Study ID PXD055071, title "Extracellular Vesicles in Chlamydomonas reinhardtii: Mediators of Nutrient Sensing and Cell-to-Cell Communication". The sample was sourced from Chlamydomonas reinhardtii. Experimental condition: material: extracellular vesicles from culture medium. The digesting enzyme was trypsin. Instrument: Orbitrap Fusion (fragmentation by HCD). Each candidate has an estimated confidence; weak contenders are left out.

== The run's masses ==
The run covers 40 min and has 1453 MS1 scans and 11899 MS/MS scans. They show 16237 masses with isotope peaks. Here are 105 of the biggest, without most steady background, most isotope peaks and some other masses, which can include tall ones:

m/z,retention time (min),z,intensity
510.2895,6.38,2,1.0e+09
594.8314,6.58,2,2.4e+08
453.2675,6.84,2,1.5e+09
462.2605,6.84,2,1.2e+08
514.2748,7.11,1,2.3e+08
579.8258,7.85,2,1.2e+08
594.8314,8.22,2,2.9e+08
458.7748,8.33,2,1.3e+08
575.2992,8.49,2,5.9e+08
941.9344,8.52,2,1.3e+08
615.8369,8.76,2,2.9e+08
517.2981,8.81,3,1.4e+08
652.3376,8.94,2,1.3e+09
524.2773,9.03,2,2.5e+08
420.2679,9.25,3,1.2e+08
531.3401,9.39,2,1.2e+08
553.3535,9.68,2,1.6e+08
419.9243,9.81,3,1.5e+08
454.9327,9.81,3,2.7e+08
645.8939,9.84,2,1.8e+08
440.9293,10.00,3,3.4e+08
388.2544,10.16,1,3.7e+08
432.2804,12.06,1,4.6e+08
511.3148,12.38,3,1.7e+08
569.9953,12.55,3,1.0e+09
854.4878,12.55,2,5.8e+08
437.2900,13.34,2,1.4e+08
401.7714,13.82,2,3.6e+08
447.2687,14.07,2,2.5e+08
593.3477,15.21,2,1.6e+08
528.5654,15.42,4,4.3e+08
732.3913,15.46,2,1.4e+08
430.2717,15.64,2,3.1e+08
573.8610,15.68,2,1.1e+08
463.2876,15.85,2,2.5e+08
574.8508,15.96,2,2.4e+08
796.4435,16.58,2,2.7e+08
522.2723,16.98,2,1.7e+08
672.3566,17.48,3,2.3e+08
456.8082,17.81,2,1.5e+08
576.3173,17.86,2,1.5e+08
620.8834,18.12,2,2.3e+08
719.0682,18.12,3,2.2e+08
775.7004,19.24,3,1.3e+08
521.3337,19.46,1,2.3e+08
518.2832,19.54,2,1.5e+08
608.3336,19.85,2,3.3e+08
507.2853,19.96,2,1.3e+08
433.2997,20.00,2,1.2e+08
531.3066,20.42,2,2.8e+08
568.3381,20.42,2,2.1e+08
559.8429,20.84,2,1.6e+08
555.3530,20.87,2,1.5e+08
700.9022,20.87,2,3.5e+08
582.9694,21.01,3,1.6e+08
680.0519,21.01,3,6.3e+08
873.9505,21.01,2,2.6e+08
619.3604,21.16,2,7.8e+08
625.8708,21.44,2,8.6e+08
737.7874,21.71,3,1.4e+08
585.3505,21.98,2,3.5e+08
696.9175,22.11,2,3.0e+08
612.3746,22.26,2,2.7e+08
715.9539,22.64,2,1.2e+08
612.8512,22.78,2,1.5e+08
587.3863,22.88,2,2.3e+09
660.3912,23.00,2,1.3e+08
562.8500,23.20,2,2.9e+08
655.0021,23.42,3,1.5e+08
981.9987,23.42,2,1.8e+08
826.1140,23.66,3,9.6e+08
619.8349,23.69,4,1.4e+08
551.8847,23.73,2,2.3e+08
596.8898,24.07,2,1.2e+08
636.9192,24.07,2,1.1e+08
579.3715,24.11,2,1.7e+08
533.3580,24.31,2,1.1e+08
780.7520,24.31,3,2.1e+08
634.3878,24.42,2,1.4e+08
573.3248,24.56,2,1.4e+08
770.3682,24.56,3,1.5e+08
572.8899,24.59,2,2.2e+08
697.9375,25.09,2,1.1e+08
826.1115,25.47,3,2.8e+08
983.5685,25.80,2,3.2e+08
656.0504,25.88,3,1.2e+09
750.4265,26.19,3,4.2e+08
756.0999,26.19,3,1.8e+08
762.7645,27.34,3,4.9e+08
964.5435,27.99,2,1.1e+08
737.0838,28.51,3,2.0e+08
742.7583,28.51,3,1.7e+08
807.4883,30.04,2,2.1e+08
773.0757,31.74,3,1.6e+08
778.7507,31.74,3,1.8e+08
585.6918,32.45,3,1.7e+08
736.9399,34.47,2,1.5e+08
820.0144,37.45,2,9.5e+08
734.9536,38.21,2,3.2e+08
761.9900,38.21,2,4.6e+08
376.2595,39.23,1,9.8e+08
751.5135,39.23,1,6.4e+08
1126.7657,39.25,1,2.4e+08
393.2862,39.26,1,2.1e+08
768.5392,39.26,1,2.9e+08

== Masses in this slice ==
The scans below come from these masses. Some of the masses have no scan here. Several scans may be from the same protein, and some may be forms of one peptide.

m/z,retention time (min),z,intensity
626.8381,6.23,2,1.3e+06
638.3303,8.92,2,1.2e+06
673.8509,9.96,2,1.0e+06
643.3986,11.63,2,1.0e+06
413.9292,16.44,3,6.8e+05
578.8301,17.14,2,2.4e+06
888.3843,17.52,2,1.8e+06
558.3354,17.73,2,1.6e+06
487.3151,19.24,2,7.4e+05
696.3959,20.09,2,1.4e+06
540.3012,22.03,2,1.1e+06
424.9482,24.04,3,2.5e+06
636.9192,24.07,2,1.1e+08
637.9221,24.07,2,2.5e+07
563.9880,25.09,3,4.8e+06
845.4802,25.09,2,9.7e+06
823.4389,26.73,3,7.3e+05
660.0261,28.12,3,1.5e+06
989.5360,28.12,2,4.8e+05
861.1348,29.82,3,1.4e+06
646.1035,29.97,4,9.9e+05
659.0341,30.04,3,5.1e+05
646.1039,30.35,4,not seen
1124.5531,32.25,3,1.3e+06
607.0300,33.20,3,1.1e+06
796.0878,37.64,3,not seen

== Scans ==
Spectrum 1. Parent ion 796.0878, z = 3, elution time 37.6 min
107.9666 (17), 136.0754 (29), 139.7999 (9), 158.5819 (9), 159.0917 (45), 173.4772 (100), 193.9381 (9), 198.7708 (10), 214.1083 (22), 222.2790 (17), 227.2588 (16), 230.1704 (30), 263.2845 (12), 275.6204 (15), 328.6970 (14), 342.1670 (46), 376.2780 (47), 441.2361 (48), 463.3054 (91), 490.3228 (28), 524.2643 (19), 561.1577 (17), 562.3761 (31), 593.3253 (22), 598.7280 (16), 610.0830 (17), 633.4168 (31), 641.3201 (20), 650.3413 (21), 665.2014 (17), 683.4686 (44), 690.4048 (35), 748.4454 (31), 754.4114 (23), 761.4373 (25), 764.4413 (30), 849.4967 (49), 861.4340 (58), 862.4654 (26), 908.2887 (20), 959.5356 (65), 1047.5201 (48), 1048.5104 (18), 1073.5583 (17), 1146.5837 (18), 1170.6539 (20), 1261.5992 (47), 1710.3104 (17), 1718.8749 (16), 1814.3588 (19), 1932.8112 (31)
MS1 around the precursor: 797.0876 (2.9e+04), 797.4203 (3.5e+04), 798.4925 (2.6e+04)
Candidate sequences:
1) [TMT6plex]-FTN[Deamidated]GPNWVDYLTDAVSK[TMT6plex] | very likely, 85%
2) anything else | long shot, 15%
Protein: Uncharacterized protein (CHLRE_16g680300v5, A8J3V5)
Peak assignments:
463.3054 y2
861.4340 b6
849.4967 y6
1047.5201 b7
1261.5992 b9
376.2780 y1
159.0917 imm. W
633.4168 y4
562.3761 y3
748.4454 y5
230.1704 whole tag
136.0754 imm. Y
754.4114 y11-18(2+)
593.3253 b3
650.3413 b4
1146.5837 b8
1718.8749 y13-18

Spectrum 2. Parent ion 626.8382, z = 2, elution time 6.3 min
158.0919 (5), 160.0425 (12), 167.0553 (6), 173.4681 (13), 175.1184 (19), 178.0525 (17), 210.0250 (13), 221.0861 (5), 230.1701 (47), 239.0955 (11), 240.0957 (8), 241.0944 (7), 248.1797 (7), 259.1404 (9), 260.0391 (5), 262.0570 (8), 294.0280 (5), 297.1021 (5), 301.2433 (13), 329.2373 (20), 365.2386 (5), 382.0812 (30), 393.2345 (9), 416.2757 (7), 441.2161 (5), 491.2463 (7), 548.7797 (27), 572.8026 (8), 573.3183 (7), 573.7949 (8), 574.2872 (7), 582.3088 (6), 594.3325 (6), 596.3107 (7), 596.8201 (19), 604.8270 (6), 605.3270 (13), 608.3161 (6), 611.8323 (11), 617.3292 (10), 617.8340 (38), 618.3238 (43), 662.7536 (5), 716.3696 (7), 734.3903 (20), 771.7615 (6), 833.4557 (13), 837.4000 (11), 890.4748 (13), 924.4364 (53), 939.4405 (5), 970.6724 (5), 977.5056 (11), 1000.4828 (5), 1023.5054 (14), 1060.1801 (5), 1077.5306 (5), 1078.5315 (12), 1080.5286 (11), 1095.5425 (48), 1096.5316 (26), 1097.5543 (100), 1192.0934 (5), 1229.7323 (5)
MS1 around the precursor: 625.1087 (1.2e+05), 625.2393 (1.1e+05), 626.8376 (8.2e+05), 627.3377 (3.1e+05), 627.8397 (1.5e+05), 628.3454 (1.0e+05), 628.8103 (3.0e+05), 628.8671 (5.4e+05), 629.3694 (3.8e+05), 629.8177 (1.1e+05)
Candidate sequences:
1) [TMT6plex]-VSGSSSVGSTR | very likely, 90%
Protein: Uncharacterized protein (CHLRE_10g418800v5, A0A2K3D8Z7)
Peak assignments:
924.4364 y10
230.1701 whole tag
618.3238 prec-17(2+)
617.8340 prec-18(2+)
734.3903 b6
329.2373 b1
175.1184 y1
301.2433 a1
833.4557 b7
890.4748 b8
977.5056 b9
837.4000 y9
259.1404 y2-17
716.3696 b6-18
158.0919 y1-17

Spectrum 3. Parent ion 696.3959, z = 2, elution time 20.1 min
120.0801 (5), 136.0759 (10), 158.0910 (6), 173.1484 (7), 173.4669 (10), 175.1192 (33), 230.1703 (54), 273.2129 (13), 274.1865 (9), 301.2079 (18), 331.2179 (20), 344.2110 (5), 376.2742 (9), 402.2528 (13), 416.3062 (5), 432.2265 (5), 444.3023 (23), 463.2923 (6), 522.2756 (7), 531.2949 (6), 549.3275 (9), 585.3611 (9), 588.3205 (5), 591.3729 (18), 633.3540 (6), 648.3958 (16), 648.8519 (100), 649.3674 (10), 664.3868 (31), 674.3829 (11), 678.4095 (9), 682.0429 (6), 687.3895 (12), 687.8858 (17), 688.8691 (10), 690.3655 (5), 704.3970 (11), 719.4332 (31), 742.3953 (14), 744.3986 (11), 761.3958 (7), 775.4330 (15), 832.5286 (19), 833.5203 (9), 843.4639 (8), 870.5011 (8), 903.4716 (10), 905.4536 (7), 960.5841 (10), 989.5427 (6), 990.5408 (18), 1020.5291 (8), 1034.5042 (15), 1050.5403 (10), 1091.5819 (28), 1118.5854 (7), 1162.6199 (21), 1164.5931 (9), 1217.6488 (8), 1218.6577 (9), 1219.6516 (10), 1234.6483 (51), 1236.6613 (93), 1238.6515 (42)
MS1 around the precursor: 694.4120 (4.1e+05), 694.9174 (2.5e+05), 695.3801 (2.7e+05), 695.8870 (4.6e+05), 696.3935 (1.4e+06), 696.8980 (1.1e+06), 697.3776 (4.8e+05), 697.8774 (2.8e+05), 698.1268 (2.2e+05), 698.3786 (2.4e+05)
Candidate sequences:
1) [TMT6plex]-ATFVALQQER | near certain, 99%
Protein: Uncharacterized protein (CHLRE_10g418800v5, A0A2K3D8Z7)
Peak assignments:
230.1703 whole tag
175.1192 y1
719.4332 b5
1091.5819 y9
832.5286 b6
301.2079 b1
990.5408 y8
687.8858 prec-17(2+)
648.3958 b4
273.2129 a1
402.2528 b2
687.3895 prec-18(2+)
744.3986 y6
960.5841 b7
1219.6516 b9 M+2
549.3275 b3
1218.6577 b9 M+1
843.4639 y7
1217.6488 b9
158.0910 y1-17
120.0801 imm. F
432.2265 y3

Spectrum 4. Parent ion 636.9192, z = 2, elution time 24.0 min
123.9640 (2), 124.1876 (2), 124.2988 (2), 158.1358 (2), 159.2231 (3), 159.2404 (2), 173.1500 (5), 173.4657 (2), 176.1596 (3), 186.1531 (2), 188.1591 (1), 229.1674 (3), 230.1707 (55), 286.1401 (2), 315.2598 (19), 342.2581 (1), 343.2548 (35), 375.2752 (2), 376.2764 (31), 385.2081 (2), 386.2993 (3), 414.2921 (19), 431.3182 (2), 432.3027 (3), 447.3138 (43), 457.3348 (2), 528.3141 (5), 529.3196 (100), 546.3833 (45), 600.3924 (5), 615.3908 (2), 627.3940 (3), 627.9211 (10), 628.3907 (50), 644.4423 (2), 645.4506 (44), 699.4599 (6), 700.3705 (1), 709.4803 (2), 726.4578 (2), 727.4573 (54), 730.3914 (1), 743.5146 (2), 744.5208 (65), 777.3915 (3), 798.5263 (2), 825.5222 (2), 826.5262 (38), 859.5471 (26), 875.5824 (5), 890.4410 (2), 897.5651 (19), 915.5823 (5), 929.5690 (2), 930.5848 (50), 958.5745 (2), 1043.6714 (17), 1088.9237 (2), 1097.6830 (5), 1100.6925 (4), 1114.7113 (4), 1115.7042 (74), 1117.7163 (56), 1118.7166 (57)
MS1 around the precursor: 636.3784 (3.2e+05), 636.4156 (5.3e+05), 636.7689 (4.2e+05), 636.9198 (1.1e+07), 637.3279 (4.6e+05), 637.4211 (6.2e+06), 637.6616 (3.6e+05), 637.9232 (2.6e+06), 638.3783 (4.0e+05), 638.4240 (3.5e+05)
Candidate sequences:
1) [TMT6plex]-LADVVVAK[TMT6plex] | near certain, 99%
Protein: Pherophorin domain-containing protein (CHLRE_06g299150v5, A0A2K3DQU3)
Peak assignments:
529.3196 b3
744.5208 y5
230.1707 whole tag
727.4573 b5
628.3907 b4
930.5848 y7
546.3833 y3
645.4506 y4
447.3138 y2
826.5262 b6
343.2548 b1
376.2764 y1
859.5471 y6
897.5651 b7
414.2921 b2
315.2598 a1
627.9211 prec-18(2+)
699.4599 a5
600.3924 a4
386.2993 a2
798.5263 a6
286.1401 int ADV
385.2081 int ADVV

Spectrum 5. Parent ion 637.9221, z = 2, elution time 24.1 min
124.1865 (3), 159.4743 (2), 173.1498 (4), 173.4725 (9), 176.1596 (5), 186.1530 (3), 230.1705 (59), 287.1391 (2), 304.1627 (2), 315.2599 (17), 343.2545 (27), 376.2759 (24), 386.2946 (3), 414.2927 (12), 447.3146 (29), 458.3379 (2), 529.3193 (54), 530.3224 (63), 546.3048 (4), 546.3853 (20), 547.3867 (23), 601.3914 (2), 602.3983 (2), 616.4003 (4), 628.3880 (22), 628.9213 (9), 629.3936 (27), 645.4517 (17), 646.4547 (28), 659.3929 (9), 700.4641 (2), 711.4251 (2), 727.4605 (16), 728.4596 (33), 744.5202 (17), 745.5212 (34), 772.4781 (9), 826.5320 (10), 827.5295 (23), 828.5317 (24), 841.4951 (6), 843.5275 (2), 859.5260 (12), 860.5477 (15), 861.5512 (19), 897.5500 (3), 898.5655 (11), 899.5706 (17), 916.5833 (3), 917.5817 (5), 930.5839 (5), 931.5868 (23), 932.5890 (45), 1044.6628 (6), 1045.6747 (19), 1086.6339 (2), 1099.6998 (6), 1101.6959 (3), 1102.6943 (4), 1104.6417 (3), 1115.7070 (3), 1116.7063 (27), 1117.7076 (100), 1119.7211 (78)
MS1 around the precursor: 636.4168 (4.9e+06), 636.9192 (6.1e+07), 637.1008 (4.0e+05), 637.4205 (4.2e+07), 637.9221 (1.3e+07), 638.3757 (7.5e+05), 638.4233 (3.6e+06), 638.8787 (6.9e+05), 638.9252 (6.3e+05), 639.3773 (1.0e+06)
Candidate sequences:
1) [TMT6plex]-LADVVVAK[TMT6plex] as its M+2 isotope | near certain, 99%
Protein: Pherophorin domain-containing protein (CHLRE_06g299150v5, A0A2K3DQU3)
Peak assignments:
530.3224 b3 M+1
230.1705 whole tag
529.3193 b3
932.5890 y7 M+2
745.5212 y5 M+1
728.4596 b5 M+1
447.3146 y2
646.4547 y4 M+1
343.2545 b1
629.3936 b4 M+1
828.5317 b6 M+2
376.2759 y1
827.5295 b6 M+1
547.3867 y3 M+1
931.5868 y7 M+1
628.3880 b4
546.3853 y3
315.2599 a1
645.4517 y4
744.5202 y5
727.4605 b5
414.2927 b2
826.5320 b6
930.5839 y7
386.2946 a2

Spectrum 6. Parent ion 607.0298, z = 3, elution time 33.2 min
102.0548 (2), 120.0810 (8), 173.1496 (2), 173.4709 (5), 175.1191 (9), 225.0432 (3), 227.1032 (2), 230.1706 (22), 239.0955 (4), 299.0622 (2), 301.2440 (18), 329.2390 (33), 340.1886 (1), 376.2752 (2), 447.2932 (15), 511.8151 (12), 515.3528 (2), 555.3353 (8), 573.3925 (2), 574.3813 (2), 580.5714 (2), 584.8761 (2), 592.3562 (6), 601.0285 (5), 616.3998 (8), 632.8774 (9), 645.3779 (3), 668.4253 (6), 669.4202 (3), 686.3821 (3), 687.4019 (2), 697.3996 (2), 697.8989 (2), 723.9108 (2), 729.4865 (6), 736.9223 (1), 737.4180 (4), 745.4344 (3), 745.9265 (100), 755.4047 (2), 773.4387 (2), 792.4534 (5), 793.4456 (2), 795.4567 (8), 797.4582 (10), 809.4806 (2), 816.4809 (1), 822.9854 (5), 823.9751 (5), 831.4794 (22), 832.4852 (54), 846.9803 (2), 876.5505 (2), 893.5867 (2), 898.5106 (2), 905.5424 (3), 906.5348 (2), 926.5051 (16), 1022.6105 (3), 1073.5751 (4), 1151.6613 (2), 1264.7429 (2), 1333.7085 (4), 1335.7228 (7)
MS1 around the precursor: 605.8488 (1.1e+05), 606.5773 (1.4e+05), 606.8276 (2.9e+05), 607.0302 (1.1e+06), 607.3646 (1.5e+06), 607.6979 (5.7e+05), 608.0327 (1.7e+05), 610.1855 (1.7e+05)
Candidate sequences:
1) [TMT6plex]-VPELEEFLTK[TMT6plex]R | near certain, 99%
Protein: Intraflagellar transport protein 56 (DYF13, A8JA42)
Peak assignments:
745.9265 y10(2+)
329.2390 b1
230.1706 whole tag
301.2440 a1
926.5051 b6
447.2932 y5(2+)
511.8151 y6(2+)
797.4582 b5
175.1191 y1
632.8774 y8(2+)
555.3353 b3
616.3998 y3-17
120.0810 imm. F
668.4253 b4
729.4865 y4-17
822.9854 b10(2+)
601.0285 prec-18(3+)
1073.5751 b7
737.4180 y10-17(2+)
876.5505 y5-17
227.1032 int PE
102.0548 imm. E
515.3528 y2-17
893.5867 y5
898.5106 a6
1151.6613 y7
697.8989 y9(2+) M+1
697.3996 y9(2+)
1264.7429 y8
340.1886 int PEL
736.9223 y10-18(2+)

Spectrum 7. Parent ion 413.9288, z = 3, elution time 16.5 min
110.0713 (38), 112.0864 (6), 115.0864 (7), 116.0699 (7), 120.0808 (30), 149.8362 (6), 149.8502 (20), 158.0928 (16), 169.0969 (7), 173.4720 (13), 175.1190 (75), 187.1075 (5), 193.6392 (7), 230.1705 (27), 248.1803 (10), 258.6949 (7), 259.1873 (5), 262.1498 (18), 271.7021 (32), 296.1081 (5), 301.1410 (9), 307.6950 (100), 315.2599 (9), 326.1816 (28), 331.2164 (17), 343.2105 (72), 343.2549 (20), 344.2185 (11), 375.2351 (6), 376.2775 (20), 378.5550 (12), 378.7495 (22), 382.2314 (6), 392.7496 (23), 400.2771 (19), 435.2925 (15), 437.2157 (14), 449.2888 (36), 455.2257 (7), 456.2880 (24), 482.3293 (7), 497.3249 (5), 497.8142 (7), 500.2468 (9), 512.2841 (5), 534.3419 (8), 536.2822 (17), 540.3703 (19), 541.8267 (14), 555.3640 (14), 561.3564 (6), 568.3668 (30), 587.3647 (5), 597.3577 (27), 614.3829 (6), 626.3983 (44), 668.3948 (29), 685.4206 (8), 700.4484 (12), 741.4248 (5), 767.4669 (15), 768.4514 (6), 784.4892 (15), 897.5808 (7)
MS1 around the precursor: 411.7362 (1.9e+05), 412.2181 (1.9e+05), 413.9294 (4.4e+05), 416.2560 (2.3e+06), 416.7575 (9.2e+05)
Candidate sequences:
1) [TMT6plex]-RLDAVLPAR | near certain, 99%
Protein: Uncharacterized protein (CHLRE_12g558600v5, A0A2K3D5P3)
Peak assignments:
307.6950 b3(2+)
175.1190 y1
343.2105 y3
626.3983 y6
449.2888 b6(2+)
668.3948 b4-17
326.1816 y3-17
597.3577 b3-17
230.1705 whole tag
456.2880 y4
392.7496 b5(2+)
158.0928 y1-17
767.4669 b5-17
784.4892 b5
555.3640 y5
685.4206 b4
897.5808 b6
482.3293 b2-17
497.8142 b7(2+)
193.6392 b1(2+)
169.0969 int PA
614.3829 b3
112.0864 imm. R-17
741.4248 y7

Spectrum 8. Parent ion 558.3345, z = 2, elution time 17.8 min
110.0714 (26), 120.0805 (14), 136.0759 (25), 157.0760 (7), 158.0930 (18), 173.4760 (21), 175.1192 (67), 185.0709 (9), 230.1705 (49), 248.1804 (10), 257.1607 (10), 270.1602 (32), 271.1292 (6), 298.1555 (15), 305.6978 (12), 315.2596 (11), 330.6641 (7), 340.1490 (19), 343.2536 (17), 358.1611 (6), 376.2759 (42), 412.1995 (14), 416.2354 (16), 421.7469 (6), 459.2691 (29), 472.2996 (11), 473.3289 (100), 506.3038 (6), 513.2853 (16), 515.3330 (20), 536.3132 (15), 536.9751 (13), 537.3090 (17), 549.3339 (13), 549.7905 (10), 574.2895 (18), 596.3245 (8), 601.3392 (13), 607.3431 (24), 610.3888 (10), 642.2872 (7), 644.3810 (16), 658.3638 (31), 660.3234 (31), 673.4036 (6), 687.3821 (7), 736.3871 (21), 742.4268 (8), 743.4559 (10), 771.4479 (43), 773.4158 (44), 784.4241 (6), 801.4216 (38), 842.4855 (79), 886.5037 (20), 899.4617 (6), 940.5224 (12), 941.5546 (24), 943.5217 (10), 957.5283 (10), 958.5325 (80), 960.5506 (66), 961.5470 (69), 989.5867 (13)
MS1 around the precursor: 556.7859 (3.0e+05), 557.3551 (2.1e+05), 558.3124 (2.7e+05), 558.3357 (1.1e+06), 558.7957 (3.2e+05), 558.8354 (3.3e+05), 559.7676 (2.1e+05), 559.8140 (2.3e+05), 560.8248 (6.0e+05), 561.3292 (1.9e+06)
Candidate sequences:
1) [TMT6plex]-LEEGLAVR | near certain, 99%
Protein: Peptidase M20 dimerisation domain-containing protein (CHLRE_13g607000v5, A0A2K3D1J2)
Peak assignments:
842.4855 b6
175.1192 y1
230.1705 whole tag
773.4158 y7
771.4479 b5
658.3638 b4
941.5546 b7
515.3330 y5
158.0930 y1-17
343.2536 b1
644.3810 y6
549.3339 prec-18(2+)
601.3392 b3
472.2996 b2
315.2596 a1
743.4559 a5
257.1607 y2-17

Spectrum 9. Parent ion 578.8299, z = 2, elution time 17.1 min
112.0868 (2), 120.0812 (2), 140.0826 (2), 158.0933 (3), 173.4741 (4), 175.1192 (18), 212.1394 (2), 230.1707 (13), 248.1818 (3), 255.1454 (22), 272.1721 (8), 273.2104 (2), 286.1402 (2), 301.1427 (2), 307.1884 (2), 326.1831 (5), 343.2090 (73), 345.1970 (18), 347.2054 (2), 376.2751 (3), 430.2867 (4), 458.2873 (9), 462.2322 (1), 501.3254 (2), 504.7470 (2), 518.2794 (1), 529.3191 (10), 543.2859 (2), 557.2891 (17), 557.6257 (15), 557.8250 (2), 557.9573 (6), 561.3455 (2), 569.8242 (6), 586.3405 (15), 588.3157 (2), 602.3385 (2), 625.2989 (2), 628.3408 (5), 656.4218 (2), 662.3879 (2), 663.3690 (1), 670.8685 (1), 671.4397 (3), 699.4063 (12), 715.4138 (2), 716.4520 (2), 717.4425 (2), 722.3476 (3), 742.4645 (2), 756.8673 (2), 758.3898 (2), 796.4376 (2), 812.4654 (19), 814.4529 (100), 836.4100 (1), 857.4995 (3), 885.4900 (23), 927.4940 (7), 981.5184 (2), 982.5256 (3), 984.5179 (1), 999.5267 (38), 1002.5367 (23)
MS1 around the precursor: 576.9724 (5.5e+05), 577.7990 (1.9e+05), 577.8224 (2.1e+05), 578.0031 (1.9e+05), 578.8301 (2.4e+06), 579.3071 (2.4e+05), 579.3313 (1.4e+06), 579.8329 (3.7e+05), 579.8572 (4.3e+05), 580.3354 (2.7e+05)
Candidate sequences:
1) [TMT6plex]-DLAGLDAPR | near certain, 99%
Protein: C2 domain-containing protein (CHLRE_12g498950v5, A8JGI8)
Peak assignments:
814.4529 b6
343.2090 y3
885.4900 b7
255.1454 y2-17
812.4654 y8
345.1970 b1
175.1192 y1
586.3405 b4
230.1707 whole tag
529.3191 b3
272.1721 y2
569.8242 prec-18(2+)
628.3408 y6
326.1831 y3-17
430.2867 a2
158.0933 y1-17
857.4995 a7
796.4376 b6-18
112.0868 imm. R-17
286.1402 int GLD
501.3254 a3

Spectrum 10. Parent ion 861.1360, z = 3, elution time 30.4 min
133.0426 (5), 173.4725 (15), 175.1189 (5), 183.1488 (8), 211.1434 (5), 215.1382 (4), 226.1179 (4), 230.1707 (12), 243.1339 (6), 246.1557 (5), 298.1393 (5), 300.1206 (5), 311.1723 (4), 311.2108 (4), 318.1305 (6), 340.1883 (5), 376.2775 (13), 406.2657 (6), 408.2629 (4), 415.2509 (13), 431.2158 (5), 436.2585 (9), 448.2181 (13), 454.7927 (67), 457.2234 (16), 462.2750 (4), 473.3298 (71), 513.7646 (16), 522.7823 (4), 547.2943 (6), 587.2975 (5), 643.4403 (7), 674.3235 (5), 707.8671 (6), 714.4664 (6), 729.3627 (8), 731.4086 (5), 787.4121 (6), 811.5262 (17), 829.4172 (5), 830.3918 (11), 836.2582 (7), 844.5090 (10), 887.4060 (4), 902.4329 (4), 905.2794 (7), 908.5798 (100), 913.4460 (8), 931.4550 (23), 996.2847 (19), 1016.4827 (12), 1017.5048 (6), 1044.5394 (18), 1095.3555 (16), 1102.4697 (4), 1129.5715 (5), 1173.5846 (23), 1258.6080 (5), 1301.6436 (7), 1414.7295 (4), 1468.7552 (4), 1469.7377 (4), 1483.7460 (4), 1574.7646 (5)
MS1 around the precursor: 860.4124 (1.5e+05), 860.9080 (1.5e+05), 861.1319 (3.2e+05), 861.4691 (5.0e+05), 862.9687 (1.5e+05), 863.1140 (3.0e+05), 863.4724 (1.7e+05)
Candidate sequences:
1) [TMT6plex]-NAPGC[Carbamidomethyl]TTLEQLC[Carbamidomethyl]VPPAGLPK[TMT6plex] | near certain, 99%
Protein: Pherophorin domain-containing protein (CHLRE_06g299150v5, A0A2K3DQU3)
Peak assignments:
908.5798 y7
473.3298 y2
454.7927 y7(2+)
931.4550 b7
1173.5846 b9
1044.5394 b8
811.5262 y6
376.2775 y1
415.2509 b2
230.1707 whole tag
436.2585 int PPAGL
183.1488 int LP-28
913.4460 b7-18
729.3627 b5
643.4403 y4
1301.6436 b10
714.4664 y5
243.1339 int LE
406.2657 y6(2+)
211.1434 int LP
133.0426 imm. C(cam)
1574.7646 b12
1414.7295 b11
215.1382 int TL
226.1179 int APG

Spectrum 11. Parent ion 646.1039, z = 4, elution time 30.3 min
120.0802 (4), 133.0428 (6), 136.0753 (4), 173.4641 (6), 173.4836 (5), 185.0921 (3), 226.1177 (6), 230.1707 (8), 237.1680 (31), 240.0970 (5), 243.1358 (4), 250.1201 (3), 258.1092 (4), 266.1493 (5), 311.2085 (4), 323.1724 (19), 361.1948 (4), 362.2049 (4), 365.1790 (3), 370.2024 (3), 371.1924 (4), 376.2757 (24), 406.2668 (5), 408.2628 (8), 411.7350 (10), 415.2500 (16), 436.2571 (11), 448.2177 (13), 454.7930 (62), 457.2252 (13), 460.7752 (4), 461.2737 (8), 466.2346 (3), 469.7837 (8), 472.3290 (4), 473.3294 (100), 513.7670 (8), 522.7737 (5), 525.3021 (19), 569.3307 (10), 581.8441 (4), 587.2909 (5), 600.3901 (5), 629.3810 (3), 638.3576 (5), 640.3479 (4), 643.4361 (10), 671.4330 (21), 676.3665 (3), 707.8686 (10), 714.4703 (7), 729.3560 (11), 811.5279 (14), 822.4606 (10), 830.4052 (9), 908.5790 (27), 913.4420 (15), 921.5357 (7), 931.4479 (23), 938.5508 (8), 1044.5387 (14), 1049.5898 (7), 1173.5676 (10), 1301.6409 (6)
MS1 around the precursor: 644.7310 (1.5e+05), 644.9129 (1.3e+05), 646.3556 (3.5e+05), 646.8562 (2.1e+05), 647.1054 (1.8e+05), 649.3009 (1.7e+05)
Same neutral mass as scan 10, in a different charge state and at about the same time. Recurring here: scan 10's y1, y2, y4, y5, y6, y6(2+), y7 and y7(2+).
Candidate sequences:
1) [TMT6plex]-NAPGC[Carbamidomethyl]TTLEQLC[Carbamidomethyl]VPPAGLPK[TMT6plex] | near certain, 99%
Protein: Pherophorin domain-containing protein (CHLRE_06g299150v5, A0A2K3DQU3)
Peak assignments:
473.3294 y2
454.7930 y7(2+)
237.1680 y2(2+)
908.5790 y7
376.2757 y1
931.4479 b7
323.1724 int PPAG
415.2500 b2
913.4420 b7-18
811.5279 y6
1044.5387 b8
729.3560 b5
436.2571 int PPAGL
569.3307 b4
643.4361 y4
1173.5676 b9
830.4052 b6
230.1707 whole tag
714.4703 y5
1301.6409 b10
133.0428 imm. C(cam)
226.1177 int APG
240.0970 int EQ-18
266.1493 int PPA
406.2668 y6(2+)
371.1924 int LEQ
243.1358 int LE
258.1092 int EQ

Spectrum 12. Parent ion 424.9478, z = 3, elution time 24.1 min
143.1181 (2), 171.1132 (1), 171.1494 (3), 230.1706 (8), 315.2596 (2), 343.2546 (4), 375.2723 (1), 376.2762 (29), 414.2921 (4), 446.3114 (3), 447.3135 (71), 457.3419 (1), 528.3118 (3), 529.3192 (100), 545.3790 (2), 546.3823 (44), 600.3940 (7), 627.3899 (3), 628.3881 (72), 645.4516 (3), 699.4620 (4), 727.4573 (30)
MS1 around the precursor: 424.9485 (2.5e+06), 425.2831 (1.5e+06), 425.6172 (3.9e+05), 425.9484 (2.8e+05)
The same neutral mass as scan 4, in a different charge state and at about the same time. The peaks in common include that scan's b2, b3, b4, b5, y1, y2, y3 and y4.
Candidate sequences:
1) [TMT6plex]-LADVVVAK[TMT6plex] | near certain, 99%
Protein: Pherophorin domain-containing protein (CHLRE_06g299150v5, A0A2K3DQU3)
Peak assignments:
529.3192 b3
628.3881 b4
447.3135 y2
546.3823 y3
727.4573 b5
376.2762 y1
230.1706 whole tag
600.3940 a4
343.2546 b1
414.2921 b2
699.4620 a5
645.4516 y4
143.1181 int VA-28
315.2596 a1
171.1132 int VA

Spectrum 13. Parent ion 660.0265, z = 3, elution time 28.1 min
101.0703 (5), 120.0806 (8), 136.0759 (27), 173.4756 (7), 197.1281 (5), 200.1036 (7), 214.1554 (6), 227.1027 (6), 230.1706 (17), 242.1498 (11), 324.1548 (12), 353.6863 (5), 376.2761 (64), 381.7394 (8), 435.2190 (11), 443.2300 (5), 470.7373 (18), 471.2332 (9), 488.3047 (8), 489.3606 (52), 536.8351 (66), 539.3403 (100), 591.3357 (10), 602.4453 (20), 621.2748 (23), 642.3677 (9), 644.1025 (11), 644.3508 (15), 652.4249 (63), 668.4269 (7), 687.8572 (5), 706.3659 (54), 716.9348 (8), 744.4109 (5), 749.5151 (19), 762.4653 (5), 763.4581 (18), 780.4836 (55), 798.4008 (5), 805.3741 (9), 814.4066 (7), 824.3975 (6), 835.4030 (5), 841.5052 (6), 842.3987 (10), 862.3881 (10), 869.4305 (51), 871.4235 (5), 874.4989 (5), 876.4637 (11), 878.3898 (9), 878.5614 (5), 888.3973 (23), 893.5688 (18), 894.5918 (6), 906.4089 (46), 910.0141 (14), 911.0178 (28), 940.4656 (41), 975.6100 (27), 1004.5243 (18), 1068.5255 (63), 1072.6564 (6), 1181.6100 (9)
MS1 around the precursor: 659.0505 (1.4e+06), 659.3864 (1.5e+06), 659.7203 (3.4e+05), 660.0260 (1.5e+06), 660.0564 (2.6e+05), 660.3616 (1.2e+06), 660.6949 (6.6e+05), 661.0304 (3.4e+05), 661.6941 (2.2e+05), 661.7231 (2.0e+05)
Candidate sequences:
1) [TMT6plex]-DM[Oxidation]EPSTPPEFILK[TMT6plex] | near certain, 99%
Protein: Intraflagellar transport protein 56 (DYF13, A8JA42)
Peak assignments:
536.8351 y7(2+)
376.2761 y1
489.3606 y2
906.4089 b6
975.6100 y6
888.3973 b6-18
621.2748 b3
602.4453 y3
749.5151 y4
230.1706 whole tag
324.1548 int PPE
120.0806 imm. F
488.3047 y6(2+)
1072.6564 y7
878.5614 y5

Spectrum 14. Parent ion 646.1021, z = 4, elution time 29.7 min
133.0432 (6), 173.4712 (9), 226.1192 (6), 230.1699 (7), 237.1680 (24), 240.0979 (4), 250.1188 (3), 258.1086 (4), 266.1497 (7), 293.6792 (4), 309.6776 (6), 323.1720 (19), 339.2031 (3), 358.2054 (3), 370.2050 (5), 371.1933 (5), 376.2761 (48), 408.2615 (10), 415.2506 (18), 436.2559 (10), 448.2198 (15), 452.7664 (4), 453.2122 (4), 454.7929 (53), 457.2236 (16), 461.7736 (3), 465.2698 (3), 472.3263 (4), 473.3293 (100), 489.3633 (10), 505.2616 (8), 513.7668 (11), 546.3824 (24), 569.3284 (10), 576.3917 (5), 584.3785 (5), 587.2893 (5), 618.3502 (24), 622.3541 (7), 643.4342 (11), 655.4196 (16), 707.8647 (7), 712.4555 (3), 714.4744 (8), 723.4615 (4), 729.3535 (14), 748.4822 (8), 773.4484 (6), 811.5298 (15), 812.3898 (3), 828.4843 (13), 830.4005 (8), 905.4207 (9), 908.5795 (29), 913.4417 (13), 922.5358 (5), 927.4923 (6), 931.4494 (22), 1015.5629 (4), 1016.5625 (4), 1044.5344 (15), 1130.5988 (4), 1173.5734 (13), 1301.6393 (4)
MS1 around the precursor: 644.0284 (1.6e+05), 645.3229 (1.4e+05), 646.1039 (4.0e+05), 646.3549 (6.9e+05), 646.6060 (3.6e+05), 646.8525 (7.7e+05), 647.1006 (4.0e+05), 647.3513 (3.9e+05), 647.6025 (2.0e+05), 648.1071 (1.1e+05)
Same neutral mass as scan 10, at another charge. The peaks in common include that scan's b10, y1, y2, y4, y5, y6, y7 and y7(2+).
Candidate sequences:
1) [TMT6plex]-NAPGC[Carbamidomethyl]TTLEQLC[Carbamidomethyl]VPPAGLPK[TMT6plex] | near certain, 99%
Protein: Pherophorin domain-containing protein (CHLRE_06g299150v5, A0A2K3DQU3)
Peak assignments:
473.3293 y2
454.7929 y7(2+)
376.2761 y1
908.5795 y7
237.1680 y2(2+)
931.4494 b7
323.1720 int PPAG
415.2506 b2
811.5298 y6
1044.5344 b8
729.3535 b5
913.4417 b7-18
1173.5734 b9
643.4342 y4
436.2559 int PPAGL
569.3284 b4
830.4005 b6
714.4744 y5
266.1497 int PPA
230.1699 whole tag
226.1192 int APG
133.0432 imm. C(cam)
371.1933 int LEQ
1301.6393 b10
240.0979 int EQ-18
258.1086 int EQ
339.2031 int PAGL
812.3898 b6-18

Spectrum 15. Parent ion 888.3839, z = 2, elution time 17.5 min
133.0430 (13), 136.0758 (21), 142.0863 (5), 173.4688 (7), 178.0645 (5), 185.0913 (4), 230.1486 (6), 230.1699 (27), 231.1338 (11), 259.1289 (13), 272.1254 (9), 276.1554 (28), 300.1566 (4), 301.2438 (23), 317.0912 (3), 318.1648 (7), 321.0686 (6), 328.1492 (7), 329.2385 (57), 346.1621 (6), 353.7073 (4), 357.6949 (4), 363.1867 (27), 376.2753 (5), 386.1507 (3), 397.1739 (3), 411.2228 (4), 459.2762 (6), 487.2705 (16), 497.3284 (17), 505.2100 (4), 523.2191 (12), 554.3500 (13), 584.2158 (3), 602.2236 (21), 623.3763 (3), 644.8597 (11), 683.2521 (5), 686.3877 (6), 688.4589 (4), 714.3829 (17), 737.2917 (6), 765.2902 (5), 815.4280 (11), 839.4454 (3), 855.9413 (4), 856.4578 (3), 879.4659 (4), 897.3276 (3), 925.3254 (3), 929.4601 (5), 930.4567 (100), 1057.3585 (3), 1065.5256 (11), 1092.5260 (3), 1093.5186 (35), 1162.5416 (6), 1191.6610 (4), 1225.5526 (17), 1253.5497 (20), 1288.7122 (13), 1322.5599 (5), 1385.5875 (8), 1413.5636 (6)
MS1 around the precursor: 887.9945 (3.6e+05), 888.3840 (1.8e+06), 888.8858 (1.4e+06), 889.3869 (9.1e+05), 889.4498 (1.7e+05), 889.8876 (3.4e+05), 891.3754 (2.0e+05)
Candidate sequences: unidentified

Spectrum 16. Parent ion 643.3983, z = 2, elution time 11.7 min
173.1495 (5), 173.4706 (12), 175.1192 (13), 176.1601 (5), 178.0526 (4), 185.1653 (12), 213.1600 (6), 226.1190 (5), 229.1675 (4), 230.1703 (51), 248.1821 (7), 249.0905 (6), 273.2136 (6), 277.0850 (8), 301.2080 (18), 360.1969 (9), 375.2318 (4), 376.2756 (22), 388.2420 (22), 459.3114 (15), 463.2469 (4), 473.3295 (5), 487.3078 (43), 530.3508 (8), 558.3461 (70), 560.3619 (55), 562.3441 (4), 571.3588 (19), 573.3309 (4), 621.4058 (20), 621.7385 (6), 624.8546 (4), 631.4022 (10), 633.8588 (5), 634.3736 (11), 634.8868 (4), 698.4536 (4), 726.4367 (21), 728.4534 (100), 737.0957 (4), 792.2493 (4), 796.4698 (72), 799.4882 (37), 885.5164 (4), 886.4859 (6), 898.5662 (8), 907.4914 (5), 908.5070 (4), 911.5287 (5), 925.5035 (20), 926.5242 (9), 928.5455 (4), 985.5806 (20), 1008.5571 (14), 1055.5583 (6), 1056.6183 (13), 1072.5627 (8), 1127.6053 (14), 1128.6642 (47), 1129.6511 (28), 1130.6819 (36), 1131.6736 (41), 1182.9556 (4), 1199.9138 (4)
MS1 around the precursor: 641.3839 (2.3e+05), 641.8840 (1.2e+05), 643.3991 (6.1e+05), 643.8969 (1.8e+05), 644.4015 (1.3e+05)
Candidate sequences:
1) [TMT6plex]-ASVAPAPSK[TMT6plex] | near certain, 99%
Protein: Cytochrome b561 domain-containing protein (CHLRE_03g149050v5, A0A2K3DVM3)
Peak assignments:
728.4534 y5
558.3461 b4
560.3619 y3
230.1703 whole tag
487.3078 b3
799.4882 y6
388.2420 b2
376.2756 y1
726.4367 b6
985.5806 y8
301.2080 b1
459.3114 a3
631.4022 y4
530.3508 a4
898.5662 y7
273.2136 a1
634.8868 prec-17(2+)

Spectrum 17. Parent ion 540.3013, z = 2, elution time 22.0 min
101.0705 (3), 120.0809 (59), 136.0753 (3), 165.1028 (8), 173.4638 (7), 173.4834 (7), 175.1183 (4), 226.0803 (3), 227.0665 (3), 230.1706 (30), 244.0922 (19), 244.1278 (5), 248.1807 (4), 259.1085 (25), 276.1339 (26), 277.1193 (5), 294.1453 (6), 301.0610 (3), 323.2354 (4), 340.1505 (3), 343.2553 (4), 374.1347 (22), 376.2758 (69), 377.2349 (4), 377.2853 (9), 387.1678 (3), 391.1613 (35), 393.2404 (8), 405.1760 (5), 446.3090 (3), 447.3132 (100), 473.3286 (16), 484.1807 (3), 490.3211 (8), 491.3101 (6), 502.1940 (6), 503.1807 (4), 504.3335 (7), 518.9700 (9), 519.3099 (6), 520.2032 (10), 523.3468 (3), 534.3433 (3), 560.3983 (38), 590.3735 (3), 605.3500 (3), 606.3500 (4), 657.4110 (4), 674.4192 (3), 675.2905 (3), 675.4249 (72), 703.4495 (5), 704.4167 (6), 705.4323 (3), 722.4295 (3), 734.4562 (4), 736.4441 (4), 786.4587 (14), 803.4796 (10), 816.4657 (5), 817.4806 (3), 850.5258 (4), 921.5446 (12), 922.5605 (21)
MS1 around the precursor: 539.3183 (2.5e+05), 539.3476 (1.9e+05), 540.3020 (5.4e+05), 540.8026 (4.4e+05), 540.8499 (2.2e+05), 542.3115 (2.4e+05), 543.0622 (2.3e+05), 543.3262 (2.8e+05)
Candidate sequences:
1) [Acetyl]-SFQDLAK[TMT6plex] | near certain, 99%
Protein: t-SNARE coiled-coil homology domain-containing protein (CHLRE_01g010700v5, A0A2K3E5E3)
Peak assignments:
447.3132 y2
675.4249 y4
376.2758 y1
120.0809 imm. F
560.3983 y3
391.1613 int FQD
230.1706 whole tag
276.1339 int FQ
259.1085 b2-18
244.0922 int QD
786.4587 y5-17
520.2032 b4
803.4796 y5
393.2404 y5-18(2+)
502.1940 b4-18
405.1760 b3
277.1193 b2
503.1807 b4-17
657.4110 y4-18
101.0705 imm. Q
387.1678 b3-18

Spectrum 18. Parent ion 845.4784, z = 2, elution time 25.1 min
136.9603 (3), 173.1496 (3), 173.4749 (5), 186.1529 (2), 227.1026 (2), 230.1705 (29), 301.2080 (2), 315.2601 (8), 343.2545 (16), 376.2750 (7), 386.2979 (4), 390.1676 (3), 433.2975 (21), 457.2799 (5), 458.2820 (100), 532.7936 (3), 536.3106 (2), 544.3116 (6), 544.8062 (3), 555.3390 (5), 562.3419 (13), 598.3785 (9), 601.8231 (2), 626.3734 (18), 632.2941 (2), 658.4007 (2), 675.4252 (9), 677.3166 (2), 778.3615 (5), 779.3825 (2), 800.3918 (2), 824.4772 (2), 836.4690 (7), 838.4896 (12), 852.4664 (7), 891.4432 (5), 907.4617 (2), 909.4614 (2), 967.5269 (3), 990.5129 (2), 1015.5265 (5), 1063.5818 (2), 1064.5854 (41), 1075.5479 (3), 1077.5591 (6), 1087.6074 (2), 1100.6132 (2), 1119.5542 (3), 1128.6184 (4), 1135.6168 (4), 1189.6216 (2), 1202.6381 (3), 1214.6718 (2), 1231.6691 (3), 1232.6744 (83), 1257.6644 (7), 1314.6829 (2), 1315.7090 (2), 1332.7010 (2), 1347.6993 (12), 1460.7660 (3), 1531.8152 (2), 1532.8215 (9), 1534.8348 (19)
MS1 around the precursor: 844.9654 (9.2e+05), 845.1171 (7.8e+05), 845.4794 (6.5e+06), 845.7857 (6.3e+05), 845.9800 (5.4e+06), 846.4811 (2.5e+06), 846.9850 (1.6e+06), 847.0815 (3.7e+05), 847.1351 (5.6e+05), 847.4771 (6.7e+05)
Candidate sequences:
1) [TMT6plex]-LDPAPEYLEGK[TMT6plex] | near certain, 99%
Protein: Intraflagellar transport protein 56 (DYF13, A8JA42)
Peak assignments:
458.2820 b2
1232.6744 y9
1064.5854 y7
230.1705 whole tag
433.2975 y2
626.3734 b4
343.2545 b1
562.3419 y3
1347.6993 y10
838.4896 y5
675.4252 y4
598.3785 a4
315.2601 a1
836.4690 prec-18(2+)
852.4664 b6
1257.6644 b9
376.2750 y1
1015.5265 b7
555.3390 b3
1135.6168 y8
1128.6184 b8
532.7936 y7(2+)
390.1676 int PEY
967.5269 y6
1214.6718 y9-18
227.1026 int PE
824.4772 a6
632.2941 int PEYLE
1314.6829 b10
658.4007 y4-17
1100.6132 a8

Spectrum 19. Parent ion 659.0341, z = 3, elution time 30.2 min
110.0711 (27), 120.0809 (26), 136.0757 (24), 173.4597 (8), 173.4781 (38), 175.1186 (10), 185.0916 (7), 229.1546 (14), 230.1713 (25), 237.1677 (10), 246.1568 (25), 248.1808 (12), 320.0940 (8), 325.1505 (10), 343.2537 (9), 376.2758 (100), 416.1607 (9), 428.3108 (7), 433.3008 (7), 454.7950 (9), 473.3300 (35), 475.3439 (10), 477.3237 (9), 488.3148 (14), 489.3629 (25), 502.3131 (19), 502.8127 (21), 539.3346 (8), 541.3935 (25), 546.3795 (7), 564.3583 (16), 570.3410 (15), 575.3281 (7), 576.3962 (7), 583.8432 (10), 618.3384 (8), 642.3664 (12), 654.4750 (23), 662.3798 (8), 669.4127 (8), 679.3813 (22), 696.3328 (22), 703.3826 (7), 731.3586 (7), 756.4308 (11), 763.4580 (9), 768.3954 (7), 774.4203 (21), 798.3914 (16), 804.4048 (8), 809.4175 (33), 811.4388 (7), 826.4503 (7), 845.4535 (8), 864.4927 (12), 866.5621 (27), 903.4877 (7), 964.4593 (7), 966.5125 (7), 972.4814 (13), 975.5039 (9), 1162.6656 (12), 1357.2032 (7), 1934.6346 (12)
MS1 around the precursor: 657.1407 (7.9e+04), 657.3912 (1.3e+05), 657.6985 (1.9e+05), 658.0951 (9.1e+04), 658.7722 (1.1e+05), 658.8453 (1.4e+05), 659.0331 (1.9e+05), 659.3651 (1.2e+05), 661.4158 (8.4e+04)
Candidate sequences:
1) [TMT6plex]-VVIIPDHYIFTSDAR | near certain, 99%
Protein: Aconitase/3-isopropylmalate dehydratase large subunit alpha/beta/alpha domain-containing protein (CHLRE_01g004500v5, A8JG03)
Peak assignments:
809.4175 y7
866.5621 b6
110.0711 imm. H
120.0809 imm. F
230.1713 whole tag
541.3935 b3
246.1568 y2
136.0757 imm. Y
654.4750 b4
696.3328 y6
502.8127 b7(2+) M+1
502.3131 b7(2+)
972.4814 y8
175.1186 y1
583.8432 b8(2+)
416.1607 int DHY
428.3108 b2

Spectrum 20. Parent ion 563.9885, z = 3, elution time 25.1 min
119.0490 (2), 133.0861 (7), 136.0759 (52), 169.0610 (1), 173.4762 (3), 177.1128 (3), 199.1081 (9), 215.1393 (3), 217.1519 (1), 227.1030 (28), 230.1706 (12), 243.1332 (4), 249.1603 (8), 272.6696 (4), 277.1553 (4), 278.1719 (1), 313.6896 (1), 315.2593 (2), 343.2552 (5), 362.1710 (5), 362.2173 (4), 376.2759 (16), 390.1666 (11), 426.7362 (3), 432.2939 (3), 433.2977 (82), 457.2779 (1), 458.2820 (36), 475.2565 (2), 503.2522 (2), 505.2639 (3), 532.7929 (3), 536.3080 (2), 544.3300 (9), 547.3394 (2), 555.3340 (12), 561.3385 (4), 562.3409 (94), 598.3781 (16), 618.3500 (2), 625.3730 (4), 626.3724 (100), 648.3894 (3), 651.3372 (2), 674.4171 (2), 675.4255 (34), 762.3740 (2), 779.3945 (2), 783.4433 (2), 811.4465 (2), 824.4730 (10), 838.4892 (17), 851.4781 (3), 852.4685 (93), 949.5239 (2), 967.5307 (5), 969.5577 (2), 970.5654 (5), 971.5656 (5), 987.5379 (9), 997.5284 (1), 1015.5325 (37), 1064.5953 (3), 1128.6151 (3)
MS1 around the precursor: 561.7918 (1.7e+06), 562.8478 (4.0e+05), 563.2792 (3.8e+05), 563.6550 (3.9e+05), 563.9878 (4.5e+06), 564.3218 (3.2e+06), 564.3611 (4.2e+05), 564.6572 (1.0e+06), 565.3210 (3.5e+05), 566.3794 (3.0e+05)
Same neutral mass as scan 18, in a different charge state and at about the same time. Recurring here: that scan's b8, y1, y2, y3, y4, y5, y6 and y7(2+).
Candidate sequences:
1) [TMT6plex]-LDPAPEYLEGK[TMT6plex] | near certain, 99%
Protein: Intraflagellar transport protein 56 (DYF13, A8JA42)
Peak assignments:
626.3724 b4
562.3409 y3
852.4685 b6
433.2977 y2
136.0759 imm. Y
1015.5325 b7
458.2820 b2
675.4255 y4
227.1030 int PE
838.4892 y5
376.2759 y1
598.3781 a4
555.3340 b3
230.1706 whole tag
390.1666 int PEY
824.4730 a6
199.1081 int PE-28
987.5379 a7
544.3300 y3-18
249.1603 int YL-28
343.2552 b1
967.5307 y6
277.1553 int YL
243.1332 int LE
272.6696 y3-18(2+)
532.7929 y7(2+)
215.1393 int LE-28
1128.6151 b8
949.5239 y6-18
315.2593 a1
503.2522 int PEYL
217.1519 y2(2+)
997.5284 b7-18

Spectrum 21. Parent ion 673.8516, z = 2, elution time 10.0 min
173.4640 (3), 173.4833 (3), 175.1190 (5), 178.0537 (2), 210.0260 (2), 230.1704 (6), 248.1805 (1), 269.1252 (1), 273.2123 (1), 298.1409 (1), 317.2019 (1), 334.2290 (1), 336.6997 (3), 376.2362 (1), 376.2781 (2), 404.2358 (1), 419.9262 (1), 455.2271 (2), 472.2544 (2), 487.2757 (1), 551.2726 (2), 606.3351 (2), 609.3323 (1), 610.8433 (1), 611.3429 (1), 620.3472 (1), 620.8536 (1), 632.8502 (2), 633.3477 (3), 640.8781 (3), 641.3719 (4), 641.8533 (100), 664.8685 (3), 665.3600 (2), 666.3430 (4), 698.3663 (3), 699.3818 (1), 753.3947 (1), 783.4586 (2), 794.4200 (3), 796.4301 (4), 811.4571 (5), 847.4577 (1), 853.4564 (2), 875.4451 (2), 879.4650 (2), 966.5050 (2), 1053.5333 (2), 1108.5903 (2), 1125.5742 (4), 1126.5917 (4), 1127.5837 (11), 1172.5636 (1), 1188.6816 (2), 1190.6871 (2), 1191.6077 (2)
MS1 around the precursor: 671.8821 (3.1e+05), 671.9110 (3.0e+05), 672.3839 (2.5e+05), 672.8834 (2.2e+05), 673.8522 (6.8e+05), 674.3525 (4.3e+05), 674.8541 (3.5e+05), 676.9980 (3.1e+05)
Candidate sequences:
1) [TMT6plex]-SSM[Oxidation]PNLPAER | very likely, 90%
Protein: Uncharacterized protein (CHLRE_07g313900v5, A0A2K3DII5)
Peak assignments:
641.8533 prec-64(2+)
230.1704 whole tag
175.1190 y1
811.4571 b6-64
796.4301 y7
698.3663 b5-64
966.5050 y9-64
1108.5903 b9-64
472.2544 y4
455.2271 y4-17
551.2726 b3
875.4451 b6
879.4650 y8-64
376.2362 a2
317.2019 b1
1172.5636 b9
404.2358 b2
699.3818 y6
847.4577 a6

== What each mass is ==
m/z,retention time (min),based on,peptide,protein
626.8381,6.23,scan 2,[TMT6plex]-VSGSSSVGSTR,Uncharacterized protein (A0A2K3D8Z7)
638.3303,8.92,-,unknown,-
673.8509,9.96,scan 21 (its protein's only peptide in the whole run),[TMT6plex]-SSM[Oxidation]PNLPAER,Uncharacterized protein (A0A2K3DII5) (rests on one peptide)
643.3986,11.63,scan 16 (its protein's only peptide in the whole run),[TMT6plex]-ASVAPAPSK[TMT6plex],Cytochrome b561 domain-containing protein (A0A2K3DVM3) (rests on one peptide)
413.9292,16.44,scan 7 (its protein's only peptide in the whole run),[TMT6plex]-RLDAVLPAR,Uncharacterized protein (A0A2K3D5P3) (rests on one peptide)
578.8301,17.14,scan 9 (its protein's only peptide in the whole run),[TMT6plex]-DLAGLDAPR,C2 domain-containing protein (A8JGI8) (rests on one peptide)
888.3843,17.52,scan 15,unknown,-
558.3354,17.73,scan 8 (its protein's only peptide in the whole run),[TMT6plex]-LEEGLAVR,Peptidase M20 dimerisation domain-containing protein (A0A2K3D1J2) (rests on one peptide)
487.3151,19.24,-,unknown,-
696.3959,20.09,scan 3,[TMT6plex]-ATFVALQQER,Uncharacterized protein (A0A2K3D8Z7)
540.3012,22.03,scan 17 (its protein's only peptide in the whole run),[Acetyl]-SFQDLAK[TMT6plex],t-SNARE coiled-coil homology domain-containing protein (A0A2K3E5E3) (rests on one peptide)
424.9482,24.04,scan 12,[TMT6plex]-LADVVVAK[TMT6plex],Pherophorin domain-containing protein (A0A2K3DQU3)
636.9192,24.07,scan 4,[TMT6plex]-LADVVVAK[TMT6plex],Pherophorin domain-containing protein (A0A2K3DQU3)
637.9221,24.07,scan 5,[TMT6plex]-LADVVVAK[TMT6plex] as its M+2 isotope,Pherophorin domain-containing protein (A0A2K3DQU3)
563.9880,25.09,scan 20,[TMT6plex]-LDPAPEYLEGK[TMT6plex],DYF13
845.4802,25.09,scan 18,[TMT6plex]-LDPAPEYLEGK[TMT6plex],DYF13
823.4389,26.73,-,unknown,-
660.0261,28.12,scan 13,[TMT6plex]-DM[Oxidation]EPSTPPEFILK[TMT6plex],DYF13
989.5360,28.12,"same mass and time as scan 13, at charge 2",[TMT6plex]-DM[Oxidation]EPSTPPEFILK[TMT6plex],DYF13
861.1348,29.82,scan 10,[TMT6plex]-NAPGC[Carbamidomethyl]TTLEQLC[Carbamidomethyl]VPPAGLPK[TMT6plex],Pherophorin domain-containing protein (A0A2K3DQU3)
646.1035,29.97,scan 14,[TMT6plex]-NAPGC[Carbamidomethyl]TTLEQLC[Carbamidomethyl]VPPAGLPK[TMT6plex],Pherophorin domain-containing protein (A0A2K3DQU3)
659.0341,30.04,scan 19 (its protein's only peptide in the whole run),[TMT6plex]-VVIIPDHYIFTSDAR,Aconitase/3-isopropylmalate dehydratase large subunit alpha/beta/alpha domain-containing protein (A8JG03) (rests on one peptide)
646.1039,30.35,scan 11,[TMT6plex]-NAPGC[Carbamidomethyl]TTLEQLC[Carbamidomethyl]VPPAGLPK[TMT6plex],Pherophorin domain-containing protein (A0A2K3DQU3)
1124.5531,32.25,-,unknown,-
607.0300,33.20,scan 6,[TMT6plex]-VPELEEFLTK[TMT6plex]R,DYF13
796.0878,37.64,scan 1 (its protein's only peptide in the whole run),[TMT6plex]-FTN[Deamidated]GPNWVDYLTDAVSK[TMT6plex],Uncharacterized protein (A8J3V5) (rests on one peptide)

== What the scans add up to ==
- Scans 2 and 3: 2 peptides of Uncharacterized protein (CHLRE_10g418800v5, A0A2K3D8Z7). These scans cover residues 1382-1392 and 1955-1964 of its 3370 residues.
- Scans 4, 5, 10, 11, 12 and 14: 2 peptides of Pherophorin domain-containing protein (CHLRE_06g299150v5, A0A2K3DQU3). These scans cover residues 52-59 and 157-176 of its 572 residues.
- Scans 6, 13, 18 and 20: 3 peptides of Intraflagellar transport protein 56 (DYF13, A8JA42). These scans cover residues 27-37, 310-322 and 490-500 of its 555 residues.